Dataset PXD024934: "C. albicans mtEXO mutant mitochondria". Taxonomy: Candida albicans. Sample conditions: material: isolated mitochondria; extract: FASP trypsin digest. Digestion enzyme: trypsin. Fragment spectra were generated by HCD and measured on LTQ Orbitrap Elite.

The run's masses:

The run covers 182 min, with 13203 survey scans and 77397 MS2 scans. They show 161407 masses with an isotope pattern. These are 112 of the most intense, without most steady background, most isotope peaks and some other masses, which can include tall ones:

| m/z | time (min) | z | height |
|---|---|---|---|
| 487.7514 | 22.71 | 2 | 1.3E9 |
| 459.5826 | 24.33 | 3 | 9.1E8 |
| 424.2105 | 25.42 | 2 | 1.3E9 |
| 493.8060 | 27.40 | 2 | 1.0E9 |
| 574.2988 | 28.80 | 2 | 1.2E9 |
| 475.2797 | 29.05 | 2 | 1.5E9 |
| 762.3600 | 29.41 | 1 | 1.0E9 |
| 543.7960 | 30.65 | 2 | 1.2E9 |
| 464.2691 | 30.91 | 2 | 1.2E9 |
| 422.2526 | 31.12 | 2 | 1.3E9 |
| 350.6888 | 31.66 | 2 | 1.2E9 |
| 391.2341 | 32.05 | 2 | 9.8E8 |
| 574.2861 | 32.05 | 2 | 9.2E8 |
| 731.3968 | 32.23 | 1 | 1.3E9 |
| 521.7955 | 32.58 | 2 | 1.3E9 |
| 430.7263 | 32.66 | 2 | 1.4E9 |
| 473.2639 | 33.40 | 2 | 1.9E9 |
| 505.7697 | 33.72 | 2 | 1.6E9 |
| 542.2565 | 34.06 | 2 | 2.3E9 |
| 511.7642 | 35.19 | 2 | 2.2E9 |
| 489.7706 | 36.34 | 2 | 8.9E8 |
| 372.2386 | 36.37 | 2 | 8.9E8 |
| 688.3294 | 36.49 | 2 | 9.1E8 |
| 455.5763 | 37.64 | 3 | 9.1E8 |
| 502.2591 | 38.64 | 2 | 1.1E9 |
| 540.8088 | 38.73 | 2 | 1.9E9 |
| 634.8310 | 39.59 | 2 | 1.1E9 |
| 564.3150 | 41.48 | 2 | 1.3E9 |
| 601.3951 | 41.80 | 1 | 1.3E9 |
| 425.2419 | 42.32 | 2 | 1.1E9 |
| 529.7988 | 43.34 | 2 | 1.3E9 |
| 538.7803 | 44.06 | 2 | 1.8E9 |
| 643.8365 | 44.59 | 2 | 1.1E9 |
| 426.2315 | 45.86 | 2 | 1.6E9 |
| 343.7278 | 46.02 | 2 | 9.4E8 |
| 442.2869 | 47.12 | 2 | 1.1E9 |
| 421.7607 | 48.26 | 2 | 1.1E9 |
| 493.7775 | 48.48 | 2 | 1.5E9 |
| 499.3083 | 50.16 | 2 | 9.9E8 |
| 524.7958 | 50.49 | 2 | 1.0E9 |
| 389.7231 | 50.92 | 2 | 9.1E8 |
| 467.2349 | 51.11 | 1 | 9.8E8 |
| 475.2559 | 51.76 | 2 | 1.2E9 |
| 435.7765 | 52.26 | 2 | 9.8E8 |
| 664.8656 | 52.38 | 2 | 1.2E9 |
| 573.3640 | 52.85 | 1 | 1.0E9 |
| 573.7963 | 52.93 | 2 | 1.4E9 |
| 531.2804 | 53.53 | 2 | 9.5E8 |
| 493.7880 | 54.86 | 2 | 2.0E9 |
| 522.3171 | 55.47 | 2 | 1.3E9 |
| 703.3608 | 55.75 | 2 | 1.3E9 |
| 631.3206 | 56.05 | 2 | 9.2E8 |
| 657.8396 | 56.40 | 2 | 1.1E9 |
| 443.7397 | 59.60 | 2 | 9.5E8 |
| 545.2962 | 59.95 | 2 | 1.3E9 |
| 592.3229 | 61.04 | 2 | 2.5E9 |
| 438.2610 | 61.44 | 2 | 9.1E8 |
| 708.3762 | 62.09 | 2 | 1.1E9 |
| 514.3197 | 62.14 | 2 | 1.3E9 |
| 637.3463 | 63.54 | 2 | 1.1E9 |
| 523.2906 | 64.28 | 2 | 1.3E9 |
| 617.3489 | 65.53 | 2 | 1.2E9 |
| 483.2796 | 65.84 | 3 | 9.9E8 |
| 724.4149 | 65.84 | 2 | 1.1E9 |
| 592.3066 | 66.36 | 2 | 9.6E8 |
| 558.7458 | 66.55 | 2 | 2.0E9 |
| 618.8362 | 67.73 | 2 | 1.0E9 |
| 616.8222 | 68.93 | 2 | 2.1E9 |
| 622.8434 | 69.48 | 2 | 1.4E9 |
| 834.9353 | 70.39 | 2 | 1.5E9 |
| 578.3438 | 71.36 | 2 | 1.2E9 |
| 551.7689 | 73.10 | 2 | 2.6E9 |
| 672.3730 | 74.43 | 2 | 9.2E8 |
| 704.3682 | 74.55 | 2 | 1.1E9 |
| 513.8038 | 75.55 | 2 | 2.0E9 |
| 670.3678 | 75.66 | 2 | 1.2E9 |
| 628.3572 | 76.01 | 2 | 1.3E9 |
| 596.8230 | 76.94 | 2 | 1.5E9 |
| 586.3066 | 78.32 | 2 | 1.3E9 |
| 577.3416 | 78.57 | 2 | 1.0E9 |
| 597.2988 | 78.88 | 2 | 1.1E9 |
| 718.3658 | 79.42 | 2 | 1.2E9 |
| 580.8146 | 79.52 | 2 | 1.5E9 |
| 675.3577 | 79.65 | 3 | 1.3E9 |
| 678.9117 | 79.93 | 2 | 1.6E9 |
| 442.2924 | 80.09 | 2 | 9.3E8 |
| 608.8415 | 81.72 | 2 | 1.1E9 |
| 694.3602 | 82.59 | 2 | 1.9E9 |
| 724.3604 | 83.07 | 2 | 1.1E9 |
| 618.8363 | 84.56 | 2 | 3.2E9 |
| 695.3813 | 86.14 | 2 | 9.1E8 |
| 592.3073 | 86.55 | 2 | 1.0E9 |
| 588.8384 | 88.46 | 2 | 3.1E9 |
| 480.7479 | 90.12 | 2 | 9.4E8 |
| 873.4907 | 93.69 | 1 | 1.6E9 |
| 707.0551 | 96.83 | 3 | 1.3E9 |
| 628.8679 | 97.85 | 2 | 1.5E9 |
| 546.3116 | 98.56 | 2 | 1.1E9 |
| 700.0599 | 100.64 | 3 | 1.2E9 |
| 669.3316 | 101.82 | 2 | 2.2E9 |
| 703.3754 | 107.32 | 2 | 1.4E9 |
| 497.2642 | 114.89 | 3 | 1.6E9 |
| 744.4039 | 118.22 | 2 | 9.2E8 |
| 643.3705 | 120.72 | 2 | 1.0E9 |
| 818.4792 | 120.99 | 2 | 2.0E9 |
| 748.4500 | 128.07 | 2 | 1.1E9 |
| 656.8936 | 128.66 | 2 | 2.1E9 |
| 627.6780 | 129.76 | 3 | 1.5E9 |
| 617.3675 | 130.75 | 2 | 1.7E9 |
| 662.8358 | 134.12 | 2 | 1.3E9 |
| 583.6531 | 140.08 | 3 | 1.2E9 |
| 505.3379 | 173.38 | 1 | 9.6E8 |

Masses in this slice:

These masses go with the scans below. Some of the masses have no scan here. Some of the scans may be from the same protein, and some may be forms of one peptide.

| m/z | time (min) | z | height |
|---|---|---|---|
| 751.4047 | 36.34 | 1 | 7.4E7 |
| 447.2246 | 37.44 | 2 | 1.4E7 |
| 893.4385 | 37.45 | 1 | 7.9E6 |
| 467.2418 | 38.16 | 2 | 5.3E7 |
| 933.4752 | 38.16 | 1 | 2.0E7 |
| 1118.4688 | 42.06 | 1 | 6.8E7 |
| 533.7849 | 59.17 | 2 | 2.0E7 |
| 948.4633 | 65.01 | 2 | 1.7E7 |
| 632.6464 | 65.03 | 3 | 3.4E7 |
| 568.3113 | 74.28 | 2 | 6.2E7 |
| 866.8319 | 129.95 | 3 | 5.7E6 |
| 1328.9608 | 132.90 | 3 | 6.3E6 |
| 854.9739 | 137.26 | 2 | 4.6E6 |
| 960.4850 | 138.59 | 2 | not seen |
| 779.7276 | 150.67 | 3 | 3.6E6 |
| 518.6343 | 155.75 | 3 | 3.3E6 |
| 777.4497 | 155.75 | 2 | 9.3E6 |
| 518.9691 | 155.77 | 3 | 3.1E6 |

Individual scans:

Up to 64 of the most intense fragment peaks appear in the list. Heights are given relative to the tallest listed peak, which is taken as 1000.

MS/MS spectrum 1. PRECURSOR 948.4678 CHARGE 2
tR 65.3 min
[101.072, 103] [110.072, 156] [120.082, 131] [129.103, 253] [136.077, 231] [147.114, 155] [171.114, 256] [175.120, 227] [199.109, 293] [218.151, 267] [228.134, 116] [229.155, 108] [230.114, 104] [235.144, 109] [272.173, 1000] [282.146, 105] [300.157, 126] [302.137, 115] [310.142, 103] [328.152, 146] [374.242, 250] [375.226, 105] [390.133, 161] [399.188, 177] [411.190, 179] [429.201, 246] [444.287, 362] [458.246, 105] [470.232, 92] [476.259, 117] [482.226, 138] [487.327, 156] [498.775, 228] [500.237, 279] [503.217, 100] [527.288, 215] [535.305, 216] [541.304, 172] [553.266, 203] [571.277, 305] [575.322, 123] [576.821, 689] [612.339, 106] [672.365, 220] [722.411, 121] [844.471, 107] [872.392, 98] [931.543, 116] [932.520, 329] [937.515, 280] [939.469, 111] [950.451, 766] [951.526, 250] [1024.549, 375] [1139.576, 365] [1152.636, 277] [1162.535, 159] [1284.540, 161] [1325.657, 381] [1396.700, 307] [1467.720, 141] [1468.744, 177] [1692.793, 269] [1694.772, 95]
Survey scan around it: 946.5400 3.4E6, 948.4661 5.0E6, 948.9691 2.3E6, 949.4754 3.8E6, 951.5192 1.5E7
Peptide candidates:
- TPTEAAWDSPESHIGVAK (firm)
From: Cystathionine beta-synthase (CYS4, Q59T95)
Annotation:
| m/z | ion |
|---|---|
| 147.114 | y1 |
| 218.151 | y2 |
| 374.242 | y4 |
| 487.327 | y5 |
| 937.515 | y9 |
| 1024.549 | y10 |
| 1139.576 | y11 |
| 1325.657 | y12 |
| 1396.700 | y13 |
| 1467.720 | y14 |
| 199.109 | b2 |
| 300.157 | b3 |
| 429.201 | b4 |
| 500.237 | b5 |
| 571.277 | b6 |
| 872.392 | b8 |
| 129.103 | y1-H2O |
| 282.146 | b3-H2O |
| 411.190 | b4-H2O |
| 482.226 | b5-H2O |
| 553.266 | b6-H2O |
| 171.114 | a2 |
| 939.469 | precursor-H2O++ |
| 228.134 | internal-GVA |
| 302.137 | internal-TEA |
| 310.142 | internal-PTE-H2O |
| 328.152 | internal-PTE |
| 399.188 | internal-PTEA |
| 110.072 | Imm-H |

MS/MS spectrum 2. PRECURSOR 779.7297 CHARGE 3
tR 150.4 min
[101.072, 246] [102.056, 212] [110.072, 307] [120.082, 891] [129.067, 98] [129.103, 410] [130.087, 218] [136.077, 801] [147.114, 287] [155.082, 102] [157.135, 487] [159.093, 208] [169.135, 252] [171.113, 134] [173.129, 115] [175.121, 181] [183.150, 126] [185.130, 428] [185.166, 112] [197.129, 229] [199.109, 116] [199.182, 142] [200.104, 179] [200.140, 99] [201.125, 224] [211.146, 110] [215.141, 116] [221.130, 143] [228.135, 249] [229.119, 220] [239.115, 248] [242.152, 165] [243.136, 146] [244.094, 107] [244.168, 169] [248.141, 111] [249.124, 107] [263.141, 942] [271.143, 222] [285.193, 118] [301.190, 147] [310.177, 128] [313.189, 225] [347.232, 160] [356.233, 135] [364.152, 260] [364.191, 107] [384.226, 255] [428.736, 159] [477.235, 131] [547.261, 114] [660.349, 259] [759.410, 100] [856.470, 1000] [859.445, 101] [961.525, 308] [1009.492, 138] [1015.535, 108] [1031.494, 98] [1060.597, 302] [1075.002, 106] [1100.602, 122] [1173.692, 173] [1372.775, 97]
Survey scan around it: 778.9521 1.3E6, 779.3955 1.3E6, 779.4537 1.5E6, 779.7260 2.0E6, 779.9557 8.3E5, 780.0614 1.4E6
Peptide candidates:
- TFDLLQSN[+0.9840]GFDQLPVLNNSGR selected as M+1 (fair)
- TFDLLQSNGFDQLPVLNNSGR selected as M+2 (speculative)
From: Cystathionine beta-synthase (CYS4, Q59T95), if the peptide is right
Annotation for the first candidate:
| m/z | ion |
|---|---|
| 175.121 | y1 |
| 547.261 | y5 |
| 660.349 | y6 |
| 759.410 | y7 |
| 856.470 | y8 |
| 428.736 | y8++ |
| 249.124 | b2 |
| 364.152 | b3 |
| 477.235 | b4 |
| 221.130 | a2 |
| 101.072 | Imm-Q |
| 120.082 | Imm-F |

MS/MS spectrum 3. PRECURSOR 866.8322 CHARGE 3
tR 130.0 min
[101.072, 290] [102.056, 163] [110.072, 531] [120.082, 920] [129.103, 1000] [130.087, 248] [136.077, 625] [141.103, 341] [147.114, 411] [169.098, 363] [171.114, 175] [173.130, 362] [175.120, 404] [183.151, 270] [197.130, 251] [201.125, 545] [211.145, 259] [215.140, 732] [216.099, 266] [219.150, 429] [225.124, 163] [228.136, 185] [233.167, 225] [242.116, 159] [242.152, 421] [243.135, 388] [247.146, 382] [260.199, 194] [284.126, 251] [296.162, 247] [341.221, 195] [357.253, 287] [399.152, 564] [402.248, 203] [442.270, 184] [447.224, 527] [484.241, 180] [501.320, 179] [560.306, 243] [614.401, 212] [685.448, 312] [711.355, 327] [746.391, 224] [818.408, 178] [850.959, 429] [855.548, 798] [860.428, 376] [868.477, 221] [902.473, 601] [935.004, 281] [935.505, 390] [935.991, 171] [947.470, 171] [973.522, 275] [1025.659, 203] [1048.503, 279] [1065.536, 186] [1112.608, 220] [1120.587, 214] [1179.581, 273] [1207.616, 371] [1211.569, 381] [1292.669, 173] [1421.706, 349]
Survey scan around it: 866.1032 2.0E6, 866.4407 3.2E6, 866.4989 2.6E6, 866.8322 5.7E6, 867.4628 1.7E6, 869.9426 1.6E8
Peptide candidates:
- IKPGYTLIEPTSGNTGIGLALVGAVR selected as M+1 (good)
From: Cystathionine beta-synthase (CYS4, Q59T95)
Annotation:
| m/z | ion |
|---|---|
| 175.120 | y1 |
| 402.248 | y4 |
| 501.320 | y5 |
| 614.401 | y6 |
| 685.448 | y7 |
| 855.548 | y9 |
| 1025.659 | y11 |
| 102.056 | Imm-E |
| 136.077 | Imm-Y |

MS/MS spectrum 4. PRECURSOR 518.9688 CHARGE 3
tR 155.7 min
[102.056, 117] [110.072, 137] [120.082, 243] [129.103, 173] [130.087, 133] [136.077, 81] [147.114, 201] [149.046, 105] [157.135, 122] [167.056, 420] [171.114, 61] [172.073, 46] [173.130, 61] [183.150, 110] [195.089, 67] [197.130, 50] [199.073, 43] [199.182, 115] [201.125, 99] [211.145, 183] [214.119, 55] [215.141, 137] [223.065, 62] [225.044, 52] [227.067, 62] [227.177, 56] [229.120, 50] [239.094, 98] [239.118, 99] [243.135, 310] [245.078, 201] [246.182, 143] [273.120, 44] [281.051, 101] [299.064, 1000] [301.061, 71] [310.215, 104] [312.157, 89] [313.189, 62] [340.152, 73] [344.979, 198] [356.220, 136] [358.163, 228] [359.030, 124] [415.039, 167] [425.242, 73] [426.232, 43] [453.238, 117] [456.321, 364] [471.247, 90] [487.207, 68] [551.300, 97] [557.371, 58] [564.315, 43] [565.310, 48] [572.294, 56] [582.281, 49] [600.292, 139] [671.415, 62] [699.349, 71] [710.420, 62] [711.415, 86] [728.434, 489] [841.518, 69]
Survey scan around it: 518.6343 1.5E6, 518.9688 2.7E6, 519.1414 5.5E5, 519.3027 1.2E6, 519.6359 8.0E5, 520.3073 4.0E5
Peptide candidates:
- EDILELIGNTPLVK selected as M+1 (firm)
From: Cystathionine beta-synthase (CYS4, Q59T95)
Annotation:
| m/z | ion |
|---|---|
| 147.114 | y1 |
| 246.182 | y2 |
| 456.321 | y4 |
| 557.371 | y5 |
| 671.415 | y6 |
| 728.434 | y7 |
| 841.518 | y8 |
| 245.078 | b2 |
| 358.163 | b3 |
| 471.247 | b4 |
| 600.292 | b5 |
| 129.103 | y1-H2O |
| 130.087 | y1-NH3 |
| 710.420 | y7-H2O |
| 711.415 | y7-NH3 |
| 227.067 | b2-H2O |
| 340.152 | b3-H2O |
| 453.238 | b4-H2O |
| 582.281 | b5-H2O |
| 102.056 | a1 |
| 572.294 | a5 |
| 273.120 | internal-GNT |
| 310.215 | internal-PLV |
| 356.220 | internal-ILE |

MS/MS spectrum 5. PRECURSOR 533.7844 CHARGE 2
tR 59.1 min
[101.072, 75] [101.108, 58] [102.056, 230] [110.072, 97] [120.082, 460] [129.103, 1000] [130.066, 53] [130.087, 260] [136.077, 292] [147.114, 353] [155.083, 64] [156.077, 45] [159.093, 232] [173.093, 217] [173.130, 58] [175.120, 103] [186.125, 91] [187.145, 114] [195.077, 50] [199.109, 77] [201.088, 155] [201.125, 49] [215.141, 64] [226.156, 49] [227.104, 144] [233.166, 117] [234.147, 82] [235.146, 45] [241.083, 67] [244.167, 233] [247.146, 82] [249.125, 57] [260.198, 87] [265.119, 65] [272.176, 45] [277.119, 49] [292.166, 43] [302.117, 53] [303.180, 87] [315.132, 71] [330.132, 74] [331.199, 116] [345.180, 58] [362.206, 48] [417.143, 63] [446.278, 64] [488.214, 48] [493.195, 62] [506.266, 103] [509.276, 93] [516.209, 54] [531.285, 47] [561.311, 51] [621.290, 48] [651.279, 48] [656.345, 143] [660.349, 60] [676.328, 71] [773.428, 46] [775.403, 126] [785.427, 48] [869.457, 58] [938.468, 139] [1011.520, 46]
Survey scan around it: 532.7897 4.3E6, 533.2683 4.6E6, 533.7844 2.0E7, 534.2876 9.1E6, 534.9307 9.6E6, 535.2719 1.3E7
Peptide candidates:
- KYVDDWIK (firm)
From: Cystathionine beta-synthase (CYS4, Q59T95)
Annotation:
| m/z | ion |
|---|---|
| 147.114 | y1 |
| 260.198 | y2 |
| 446.278 | y3 |
| 561.311 | y4 |
| 676.328 | y5 |
| 775.403 | y6 |
| 938.468 | y7 |
| 292.166 | b2 |
| 506.266 | b4 |
| 621.290 | b5 |
| 129.103 | y1-H2O |
| 130.087 | y1-NH3 |
| 101.108 | a1 |
| 330.132 | internal-VDD |
| 417.143 | internal-DDW |
| 493.195 | internal-YVDD |
| 516.209 | internal-VDDW |
| 136.077 | Imm-Y |
| 159.093 | Imm-W |

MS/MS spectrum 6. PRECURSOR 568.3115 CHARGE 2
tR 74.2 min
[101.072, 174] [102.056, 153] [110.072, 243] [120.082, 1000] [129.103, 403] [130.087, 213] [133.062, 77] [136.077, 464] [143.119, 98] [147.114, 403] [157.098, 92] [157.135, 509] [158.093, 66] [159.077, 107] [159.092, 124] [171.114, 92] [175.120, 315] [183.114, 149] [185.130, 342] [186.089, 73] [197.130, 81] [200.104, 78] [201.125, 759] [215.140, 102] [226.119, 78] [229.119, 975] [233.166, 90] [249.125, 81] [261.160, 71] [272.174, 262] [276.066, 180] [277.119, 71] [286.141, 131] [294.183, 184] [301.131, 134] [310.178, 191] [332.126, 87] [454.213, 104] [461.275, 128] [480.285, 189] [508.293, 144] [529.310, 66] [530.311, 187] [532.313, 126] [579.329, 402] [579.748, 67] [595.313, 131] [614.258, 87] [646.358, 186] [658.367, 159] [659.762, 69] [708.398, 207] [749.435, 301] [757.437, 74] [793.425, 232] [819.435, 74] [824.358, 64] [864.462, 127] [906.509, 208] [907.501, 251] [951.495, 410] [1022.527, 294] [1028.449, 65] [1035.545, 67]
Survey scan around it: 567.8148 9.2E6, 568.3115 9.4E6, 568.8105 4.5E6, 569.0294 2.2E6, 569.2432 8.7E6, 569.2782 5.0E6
Peptide candidates:
- VELFNAGGSIK selected as M+1 (good)
From: Cystathionine beta-synthase (CYS4, Q59T95)
Annotation:
| m/z | ion |
|---|---|
| 147.114 | y1 |
| 461.275 | y5 |
| 532.313 | y6 |
| 646.358 | y7 |
| 793.425 | y8 |
| 906.509 | y9 |
| 1035.545 | y10 |
| 229.119 | b2 |
| 129.103 | y1-H2O |
| 130.087 | y1-NH3 |
| 201.125 | a2 |
| 186.089 | internal-AGG |
| 102.056 | Imm-E |
| 120.082 | Imm-F |
Probable second peptide in the scan: IDAQLDGLYK, charge 2, m/z 568.30; its peaks: y2 310.178, y4 480.285, y5 595.313, y6 708.398, y9 1022.527

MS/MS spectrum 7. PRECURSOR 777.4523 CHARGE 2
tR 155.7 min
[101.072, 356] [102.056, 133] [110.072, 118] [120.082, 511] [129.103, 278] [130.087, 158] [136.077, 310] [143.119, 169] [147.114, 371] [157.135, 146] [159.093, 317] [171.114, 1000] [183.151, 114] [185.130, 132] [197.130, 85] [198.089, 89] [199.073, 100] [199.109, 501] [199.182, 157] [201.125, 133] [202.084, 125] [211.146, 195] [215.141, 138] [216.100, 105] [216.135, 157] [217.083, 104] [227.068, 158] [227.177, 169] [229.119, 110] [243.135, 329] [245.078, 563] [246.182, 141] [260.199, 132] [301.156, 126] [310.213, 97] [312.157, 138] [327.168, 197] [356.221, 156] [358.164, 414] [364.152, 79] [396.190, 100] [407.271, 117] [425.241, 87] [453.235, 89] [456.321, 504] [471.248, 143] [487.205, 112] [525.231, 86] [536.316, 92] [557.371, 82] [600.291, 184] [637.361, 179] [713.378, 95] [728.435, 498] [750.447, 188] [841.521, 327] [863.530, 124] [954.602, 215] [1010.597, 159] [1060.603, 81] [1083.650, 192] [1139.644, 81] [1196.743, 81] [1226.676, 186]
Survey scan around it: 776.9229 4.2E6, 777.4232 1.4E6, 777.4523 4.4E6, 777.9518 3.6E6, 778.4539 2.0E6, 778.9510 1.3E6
Peptide candidates:
- EDILELIGNTPLVK (good)
From: Cystathionine beta-synthase (CYS4, Q59T95)
Annotation:
| m/z | ion |
|---|---|
| 147.114 | y1 |
| 246.182 | y2 |
| 456.321 | y4 |
| 557.371 | y5 |
| 728.435 | y7 |
| 841.521 | y8 |
| 954.602 | y9 |
| 1083.650 | y10 |
| 1196.743 | y11 |
| 245.078 | b2 |
| 358.164 | b3 |
| 471.248 | b4 |
| 600.291 | b5 |
| 713.378 | b6 |
| 129.103 | y1-H2O |
| 130.087 | y1-NH3 |
| 227.068 | b2-H2O |
| 453.235 | b4-H2O |
| 102.056 | a1 |
| 217.083 | a2 |
| 310.213 | internal-PLV |
| 356.221 | internal-ILE |

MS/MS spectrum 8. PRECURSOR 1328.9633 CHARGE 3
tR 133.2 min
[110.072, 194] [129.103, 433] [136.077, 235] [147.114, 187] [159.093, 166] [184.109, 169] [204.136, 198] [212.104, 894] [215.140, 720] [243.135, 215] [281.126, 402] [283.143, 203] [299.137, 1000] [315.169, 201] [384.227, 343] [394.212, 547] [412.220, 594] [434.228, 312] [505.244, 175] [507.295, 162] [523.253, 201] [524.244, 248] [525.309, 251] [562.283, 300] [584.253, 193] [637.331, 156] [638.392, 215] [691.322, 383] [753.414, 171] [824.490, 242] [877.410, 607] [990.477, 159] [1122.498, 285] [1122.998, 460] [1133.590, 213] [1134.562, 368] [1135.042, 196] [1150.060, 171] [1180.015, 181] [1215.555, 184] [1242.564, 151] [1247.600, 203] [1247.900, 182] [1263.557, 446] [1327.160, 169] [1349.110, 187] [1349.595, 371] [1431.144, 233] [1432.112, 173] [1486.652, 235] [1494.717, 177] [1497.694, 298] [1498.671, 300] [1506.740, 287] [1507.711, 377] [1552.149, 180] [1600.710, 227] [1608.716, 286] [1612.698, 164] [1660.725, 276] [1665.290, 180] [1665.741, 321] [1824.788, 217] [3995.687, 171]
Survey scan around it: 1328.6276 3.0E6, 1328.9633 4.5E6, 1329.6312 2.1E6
Peptide candidates:
- EIPNSIILDQYGNPANPDAHYYGTGYEIWEQTEGK selected as M+2 (good)
From: Cystathionine beta-synthase (CYS4, Q59T95)
Annotation:
| m/z | ion |
|---|---|
| 147.114 | y1 |
| 204.136 | y2 |
| 434.228 | y4 |
| 562.283 | y5 |
| 691.322 | y6 |
| 877.410 | y7 |
| 990.477 | y8 |
| 1497.694 | y13 |
| 1660.725 | y14 |
| 1122.498 | y19++ |
| 1263.557 | y22++ |
| 1349.110 | y24++ |
| 1552.149 | y27++ |
| 1608.716 | y28++ |
| 243.135 | b2 |
| 129.103 | y1-H2O |
| 315.169 | y3-H2O |
| 523.253 | b5-H2O |
| 524.244 | b5-NH3 |
| 637.331 | b6-NH3 |
| 215.140 | a2 |
| 281.126 | internal-PNS-H2O |
| 283.143 | internal-NPA |
| 299.137 | internal-PNS |
| 412.220 | internal-IPNS |
| 638.392 | internal-PNSIIL |
| 110.072 | Imm-H |
| 136.077 | Imm-Y |
| 159.093 | Imm-W |
| 1122.998 | y19++ isotope |

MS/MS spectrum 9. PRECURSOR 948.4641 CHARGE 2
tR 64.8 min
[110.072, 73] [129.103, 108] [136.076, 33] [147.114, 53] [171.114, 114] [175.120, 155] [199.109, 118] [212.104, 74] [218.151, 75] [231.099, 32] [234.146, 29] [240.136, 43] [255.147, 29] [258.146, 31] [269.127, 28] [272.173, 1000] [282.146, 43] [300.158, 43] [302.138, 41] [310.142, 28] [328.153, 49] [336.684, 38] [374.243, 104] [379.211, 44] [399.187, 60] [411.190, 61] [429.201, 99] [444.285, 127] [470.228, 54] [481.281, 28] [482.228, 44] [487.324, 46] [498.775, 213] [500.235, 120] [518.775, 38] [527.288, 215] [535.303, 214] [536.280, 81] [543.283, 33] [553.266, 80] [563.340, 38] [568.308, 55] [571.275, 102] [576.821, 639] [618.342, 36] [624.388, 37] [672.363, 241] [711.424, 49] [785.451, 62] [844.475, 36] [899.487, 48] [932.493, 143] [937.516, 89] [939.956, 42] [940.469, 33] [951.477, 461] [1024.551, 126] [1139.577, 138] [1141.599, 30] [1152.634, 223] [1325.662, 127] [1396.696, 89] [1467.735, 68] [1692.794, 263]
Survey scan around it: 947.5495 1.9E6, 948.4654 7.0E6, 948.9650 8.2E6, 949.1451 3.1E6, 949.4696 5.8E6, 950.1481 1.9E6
The same precursor as scan 1. Recurring here: scan 1's y4, y5, y9, y10, y11, y12, y13 and y14.
Peptide candidates:
- TPTEAAWDSPESHIGVAK (firm)
From: Cystathionine beta-synthase (CYS4, Q59T95)
Annotation:
| m/z | ion |
|---|---|
| 147.114 | y1 |
| 218.151 | y2 |
| 374.243 | y4 |
| 487.324 | y5 |
| 624.388 | y6 |
| 711.424 | y7 |
| 937.516 | y9 |
| 1024.551 | y10 |
| 1139.577 | y11 |
| 1325.662 | y12 |
| 1396.696 | y13 |
| 1467.735 | y14 |
| 199.109 | b2 |
| 300.158 | b3 |
| 429.201 | b4 |
| 500.235 | b5 |
| 571.275 | b6 |
| 129.103 | y1-H2O |
| 282.146 | b3-H2O |
| 411.190 | b4-H2O |
| 482.228 | b5-H2O |
| 553.266 | b6-H2O |
| 171.114 | a2 |
| 543.283 | a6 |
| 939.956 | precursor-NH3++ |
| 302.138 | internal-TEA |
| 310.142 | internal-PTE-H2O |
| 328.153 | internal-PTE |
| 399.187 | internal-PTEA |
| 470.228 | internal-PTEAA |
| 110.072 | Imm-H |

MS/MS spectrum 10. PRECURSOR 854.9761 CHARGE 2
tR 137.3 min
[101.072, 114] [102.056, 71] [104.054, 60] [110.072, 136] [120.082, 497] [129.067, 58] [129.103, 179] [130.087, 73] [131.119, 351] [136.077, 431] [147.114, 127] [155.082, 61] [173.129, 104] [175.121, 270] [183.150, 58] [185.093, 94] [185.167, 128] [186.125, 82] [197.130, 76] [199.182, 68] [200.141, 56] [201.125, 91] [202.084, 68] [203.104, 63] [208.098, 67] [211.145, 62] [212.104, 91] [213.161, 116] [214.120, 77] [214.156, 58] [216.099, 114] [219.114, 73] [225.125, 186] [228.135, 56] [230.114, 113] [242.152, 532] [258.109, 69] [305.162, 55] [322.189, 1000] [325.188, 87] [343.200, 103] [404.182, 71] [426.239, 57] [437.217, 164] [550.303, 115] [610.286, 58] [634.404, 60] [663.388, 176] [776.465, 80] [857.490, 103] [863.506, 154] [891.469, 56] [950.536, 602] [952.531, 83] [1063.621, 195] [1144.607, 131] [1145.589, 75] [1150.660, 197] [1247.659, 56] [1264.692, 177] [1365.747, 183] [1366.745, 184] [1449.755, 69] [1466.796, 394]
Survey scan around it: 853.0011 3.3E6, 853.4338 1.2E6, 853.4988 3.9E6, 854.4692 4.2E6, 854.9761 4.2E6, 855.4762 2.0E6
Peptide candidates:
- IQTTNSISSIIIDFR selected as M+1 (firm)
From: Cystathionine beta-synthase (CYS4, Q59T95)
Annotation:
| m/z | ion |
|---|---|
| 175.121 | y1 |
| 322.189 | y2 |
| 437.217 | y3 |
| 550.303 | y4 |
| 663.388 | y5 |
| 776.465 | y6 |
| 863.506 | y7 |
| 950.536 | y8 |
| 1063.621 | y9 |
| 1150.660 | y10 |
| 1264.692 | y11 |
| 1365.747 | y12 |
| 1466.796 | y13 |
| 242.152 | b2 |
| 343.200 | b3 |
| 305.162 | y2-NH3 |
| 225.125 | b2-NH3 |
| 325.188 | b3-H2O |
| 426.239 | b4-H2O |
| 214.156 | a2 |
| 173.129 | internal-SI-CO |
| 185.093 | internal-TT-H2O |
| 201.125 | internal-SI |
| 202.084 | internal-NS |
| 203.104 | internal-TT |
| 212.104 | internal-QT-H2O |
| 216.099 | internal-TN |
| 230.114 | internal-QT |
| 404.182 | internal-TTNS |
| 101.072 | Imm-Q |
| 120.082 | Imm-F |
| 1366.745 | y12 isotope |

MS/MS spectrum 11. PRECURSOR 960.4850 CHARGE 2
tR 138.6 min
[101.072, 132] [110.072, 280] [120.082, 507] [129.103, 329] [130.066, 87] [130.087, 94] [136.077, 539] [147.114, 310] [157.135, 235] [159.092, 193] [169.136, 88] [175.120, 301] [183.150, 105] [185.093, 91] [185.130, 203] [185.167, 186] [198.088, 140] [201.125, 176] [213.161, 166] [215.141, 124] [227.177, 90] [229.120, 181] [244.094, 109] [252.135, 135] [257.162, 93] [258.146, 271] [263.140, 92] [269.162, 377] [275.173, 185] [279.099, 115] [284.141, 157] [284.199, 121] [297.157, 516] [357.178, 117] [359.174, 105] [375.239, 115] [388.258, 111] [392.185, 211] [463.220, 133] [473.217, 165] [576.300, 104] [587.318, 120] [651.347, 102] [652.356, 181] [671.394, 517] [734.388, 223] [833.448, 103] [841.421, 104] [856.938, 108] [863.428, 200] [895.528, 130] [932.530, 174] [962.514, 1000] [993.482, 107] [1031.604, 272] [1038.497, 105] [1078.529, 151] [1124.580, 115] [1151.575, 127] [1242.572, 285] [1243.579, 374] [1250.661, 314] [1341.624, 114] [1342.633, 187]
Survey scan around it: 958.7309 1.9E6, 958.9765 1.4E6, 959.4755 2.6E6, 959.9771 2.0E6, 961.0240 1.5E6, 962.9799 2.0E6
Peptide candidates:
- DLTEDDTVVVVFPDSIR (firm)
From: Cystathionine beta-synthase (CYS4, Q59T95)
Annotation:
| m/z | ion |
|---|---|
| 175.120 | y1 |
| 375.239 | y3 |
| 587.318 | y5 |
| 734.388 | y6 |
| 833.448 | y7 |
| 932.530 | y8 |
| 1031.604 | y9 |
| 229.120 | b2 |
| 201.125 | a2 |
| 120.082 | Imm-F |

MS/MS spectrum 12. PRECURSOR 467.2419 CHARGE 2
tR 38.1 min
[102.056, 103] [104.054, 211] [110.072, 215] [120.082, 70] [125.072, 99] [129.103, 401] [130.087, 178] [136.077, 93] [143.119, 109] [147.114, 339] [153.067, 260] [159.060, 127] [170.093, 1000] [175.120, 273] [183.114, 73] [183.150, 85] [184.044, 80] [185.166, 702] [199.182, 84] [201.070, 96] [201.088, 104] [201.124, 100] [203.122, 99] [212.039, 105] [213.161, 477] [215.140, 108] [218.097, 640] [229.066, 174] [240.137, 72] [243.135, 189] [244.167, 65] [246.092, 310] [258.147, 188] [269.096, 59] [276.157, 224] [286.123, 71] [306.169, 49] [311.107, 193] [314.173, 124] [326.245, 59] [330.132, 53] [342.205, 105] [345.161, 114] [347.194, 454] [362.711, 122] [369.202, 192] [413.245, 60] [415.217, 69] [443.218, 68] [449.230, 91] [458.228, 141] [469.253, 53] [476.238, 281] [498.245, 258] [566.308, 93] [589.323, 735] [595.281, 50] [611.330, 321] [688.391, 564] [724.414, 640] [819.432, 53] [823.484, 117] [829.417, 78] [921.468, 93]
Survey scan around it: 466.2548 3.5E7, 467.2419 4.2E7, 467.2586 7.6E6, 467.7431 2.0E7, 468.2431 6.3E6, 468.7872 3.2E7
Peptide candidates:
- NMVLEAEK (firm)
From: Cystathionine beta-synthase (CYS4, Q59T95)
Annotation:
| m/z | ion |
|---|---|
| 147.114 | y1 |
| 276.157 | y2 |
| 347.194 | y3 |
| 476.238 | y4 |
| 589.323 | y5 |
| 688.391 | y6 |
| 819.432 | y7 |
| 246.092 | b2 |
| 345.161 | b3 |
| 129.103 | y1-H2O |
| 130.087 | y1-NH3 |
| 258.147 | y2-H2O |
| 458.228 | y4-H2O |
| 229.066 | b2-NH3 |
| 218.097 | a2 |
| 314.173 | internal-LEA |
| 330.132 | internal-EAE |
| 342.205 | internal-VLE |
| 413.245 | internal-VLEA |
| 443.218 | internal-LEAE |
| 102.056 | Imm-E |
| 104.054 | Imm-M |

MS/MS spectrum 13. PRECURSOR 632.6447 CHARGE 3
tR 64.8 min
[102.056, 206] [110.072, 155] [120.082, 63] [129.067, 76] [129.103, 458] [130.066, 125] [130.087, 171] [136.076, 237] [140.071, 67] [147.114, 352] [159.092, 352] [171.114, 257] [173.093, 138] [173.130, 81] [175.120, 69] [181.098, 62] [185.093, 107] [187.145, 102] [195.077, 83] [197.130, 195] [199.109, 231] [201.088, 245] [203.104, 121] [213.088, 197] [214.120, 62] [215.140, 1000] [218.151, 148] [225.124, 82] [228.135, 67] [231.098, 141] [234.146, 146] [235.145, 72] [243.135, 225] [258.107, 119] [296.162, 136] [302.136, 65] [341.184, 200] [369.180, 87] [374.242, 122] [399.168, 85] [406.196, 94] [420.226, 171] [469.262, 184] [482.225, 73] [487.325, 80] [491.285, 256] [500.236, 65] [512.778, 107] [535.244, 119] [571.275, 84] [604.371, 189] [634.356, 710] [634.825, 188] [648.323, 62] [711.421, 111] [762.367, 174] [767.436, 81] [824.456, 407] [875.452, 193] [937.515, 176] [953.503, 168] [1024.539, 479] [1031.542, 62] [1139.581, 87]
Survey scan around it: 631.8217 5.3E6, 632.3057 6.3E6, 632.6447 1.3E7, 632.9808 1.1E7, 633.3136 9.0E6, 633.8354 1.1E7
The same neutral mass as scan 9, at another charge and at about the same time. Recurring here: scan 9's y1, y2, y4, y5, y7, y9, y10 and y11.
Peptide candidates:
- TPTEAAWDSPESHIGVAK (firm)
From: Cystathionine beta-synthase (CYS4, Q59T95)
Annotation:
| m/z | ion |
|---|---|
| 147.114 | y1 |
| 218.151 | y2 |
| 374.242 | y4 |
| 487.325 | y5 |
| 711.421 | y7 |
| 937.515 | y9 |
| 469.262 | y9++ |
| 1024.539 | y10 |
| 512.778 | y10++ |
| 1139.581 | y11 |
| 199.109 | b2 |
| 500.236 | b5 |
| 571.275 | b6 |
| 129.103 | y1-H2O |
| 130.087 | y1-NH3 |
| 181.098 | b2-H2O |
| 482.225 | b5-H2O |
| 171.114 | a2 |
| 228.135 | internal-GVA |
| 302.136 | internal-TEA |
| 102.056 | Imm-E |
| 110.072 | Imm-H |
| 159.092 | Imm-W |
Probable second peptide in the scan: ETGVINLEGDSK, charge 2, m/z 631.32; its peaks: b2 231.098, y2 234.146, y4 406.196, y6 648.323, y7 762.367, y8 875.452, y10 1031.542

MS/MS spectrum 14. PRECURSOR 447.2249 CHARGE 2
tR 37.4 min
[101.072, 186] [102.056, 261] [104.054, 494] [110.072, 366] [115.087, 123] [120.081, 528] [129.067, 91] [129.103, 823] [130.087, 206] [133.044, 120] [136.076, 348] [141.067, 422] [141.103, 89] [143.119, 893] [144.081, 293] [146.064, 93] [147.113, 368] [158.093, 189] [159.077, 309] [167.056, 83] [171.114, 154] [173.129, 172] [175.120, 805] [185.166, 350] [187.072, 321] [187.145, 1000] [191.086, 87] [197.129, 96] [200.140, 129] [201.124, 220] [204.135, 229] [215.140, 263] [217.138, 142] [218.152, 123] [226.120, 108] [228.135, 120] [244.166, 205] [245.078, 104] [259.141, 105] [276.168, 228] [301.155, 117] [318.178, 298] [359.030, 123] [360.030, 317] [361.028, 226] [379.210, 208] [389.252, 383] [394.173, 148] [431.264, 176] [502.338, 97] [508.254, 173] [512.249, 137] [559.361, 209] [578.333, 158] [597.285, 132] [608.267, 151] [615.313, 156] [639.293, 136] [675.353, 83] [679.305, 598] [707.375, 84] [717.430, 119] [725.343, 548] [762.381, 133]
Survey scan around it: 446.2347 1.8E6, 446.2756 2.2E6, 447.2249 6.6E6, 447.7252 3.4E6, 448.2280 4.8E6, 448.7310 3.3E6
Peptide candidates:
- ADEFLNGK (firm)
From: Cystathionine beta-synthase (CYS4, Q59T95)
Annotation:
| m/z | ion |
|---|---|
| 147.113 | y1 |
| 204.135 | y2 |
| 318.178 | y3 |
| 431.264 | y4 |
| 578.333 | y5 |
| 707.375 | y6 |
| 187.072 | b2 |
| 129.103 | y1-H2O |
| 130.087 | y1-NH3 |
| 301.155 | y3-NH3 |
| 159.077 | a2 |
| 102.056 | Imm-E |
| 120.081 | Imm-F |

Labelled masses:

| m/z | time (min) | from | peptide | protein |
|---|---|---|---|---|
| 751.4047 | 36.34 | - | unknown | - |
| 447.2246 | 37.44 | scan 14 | ADEFLNGK | CYS4 |
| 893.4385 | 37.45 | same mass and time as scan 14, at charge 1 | ADEFLNGK | CYS4 |
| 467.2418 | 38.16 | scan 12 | NMVLEAEK | CYS4 |
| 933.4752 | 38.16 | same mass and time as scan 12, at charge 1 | NMVLEAEK | CYS4 |
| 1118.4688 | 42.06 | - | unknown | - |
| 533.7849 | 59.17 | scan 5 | KYVDDWIK | CYS4 |
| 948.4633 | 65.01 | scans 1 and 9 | TPTEAAWDSPESHIGVAK | CYS4 |
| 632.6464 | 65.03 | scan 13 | TPTEAAWDSPESHIGVAK | CYS4 |
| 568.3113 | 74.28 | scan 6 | VELFNAGGSIK selected as M+1 | CYS4 |
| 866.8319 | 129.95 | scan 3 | IKPGYTLIEPTSGNTGIGLALVGAVR selected as M+1 | CYS4 |
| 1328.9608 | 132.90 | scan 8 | EIPNSIILDQYGNPANPDAHYYGTGYEIWEQTEGK selected as M+2 | CYS4 |
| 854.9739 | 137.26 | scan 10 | IQTTNSISSIIIDFR selected as M+1 | CYS4 |
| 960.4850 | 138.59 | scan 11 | DLTEDDTVVVVFPDSIR | CYS4 |
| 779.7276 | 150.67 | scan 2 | TFDLLQSN[+0.9840]GFDQLPVLNNSGR selected as M+1 (uncertain) | CYS4, if the peptide is right |
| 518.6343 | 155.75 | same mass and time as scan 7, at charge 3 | EDILELIGNTPLVK | CYS4 |
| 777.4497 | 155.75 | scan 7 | EDILELIGNTPLVK | CYS4 |
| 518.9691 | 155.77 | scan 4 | EDILELIGNTPLVK selected as M+1 | CYS4 |

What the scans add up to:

- Scans 1, 3, 4, 5, 6, 7, 8, 9, 10, 11, 12, 13 and 14: 10 peptides of Cystathionine beta-synthase (CYS4, Q59T95). These scans cover residues 12-25, 43-53, 59-66, 70-95, 125-142, 147-181, 251-258, 296-312, 340-347 and 410-424 of its 496 residues. Scan 2 may belong here too.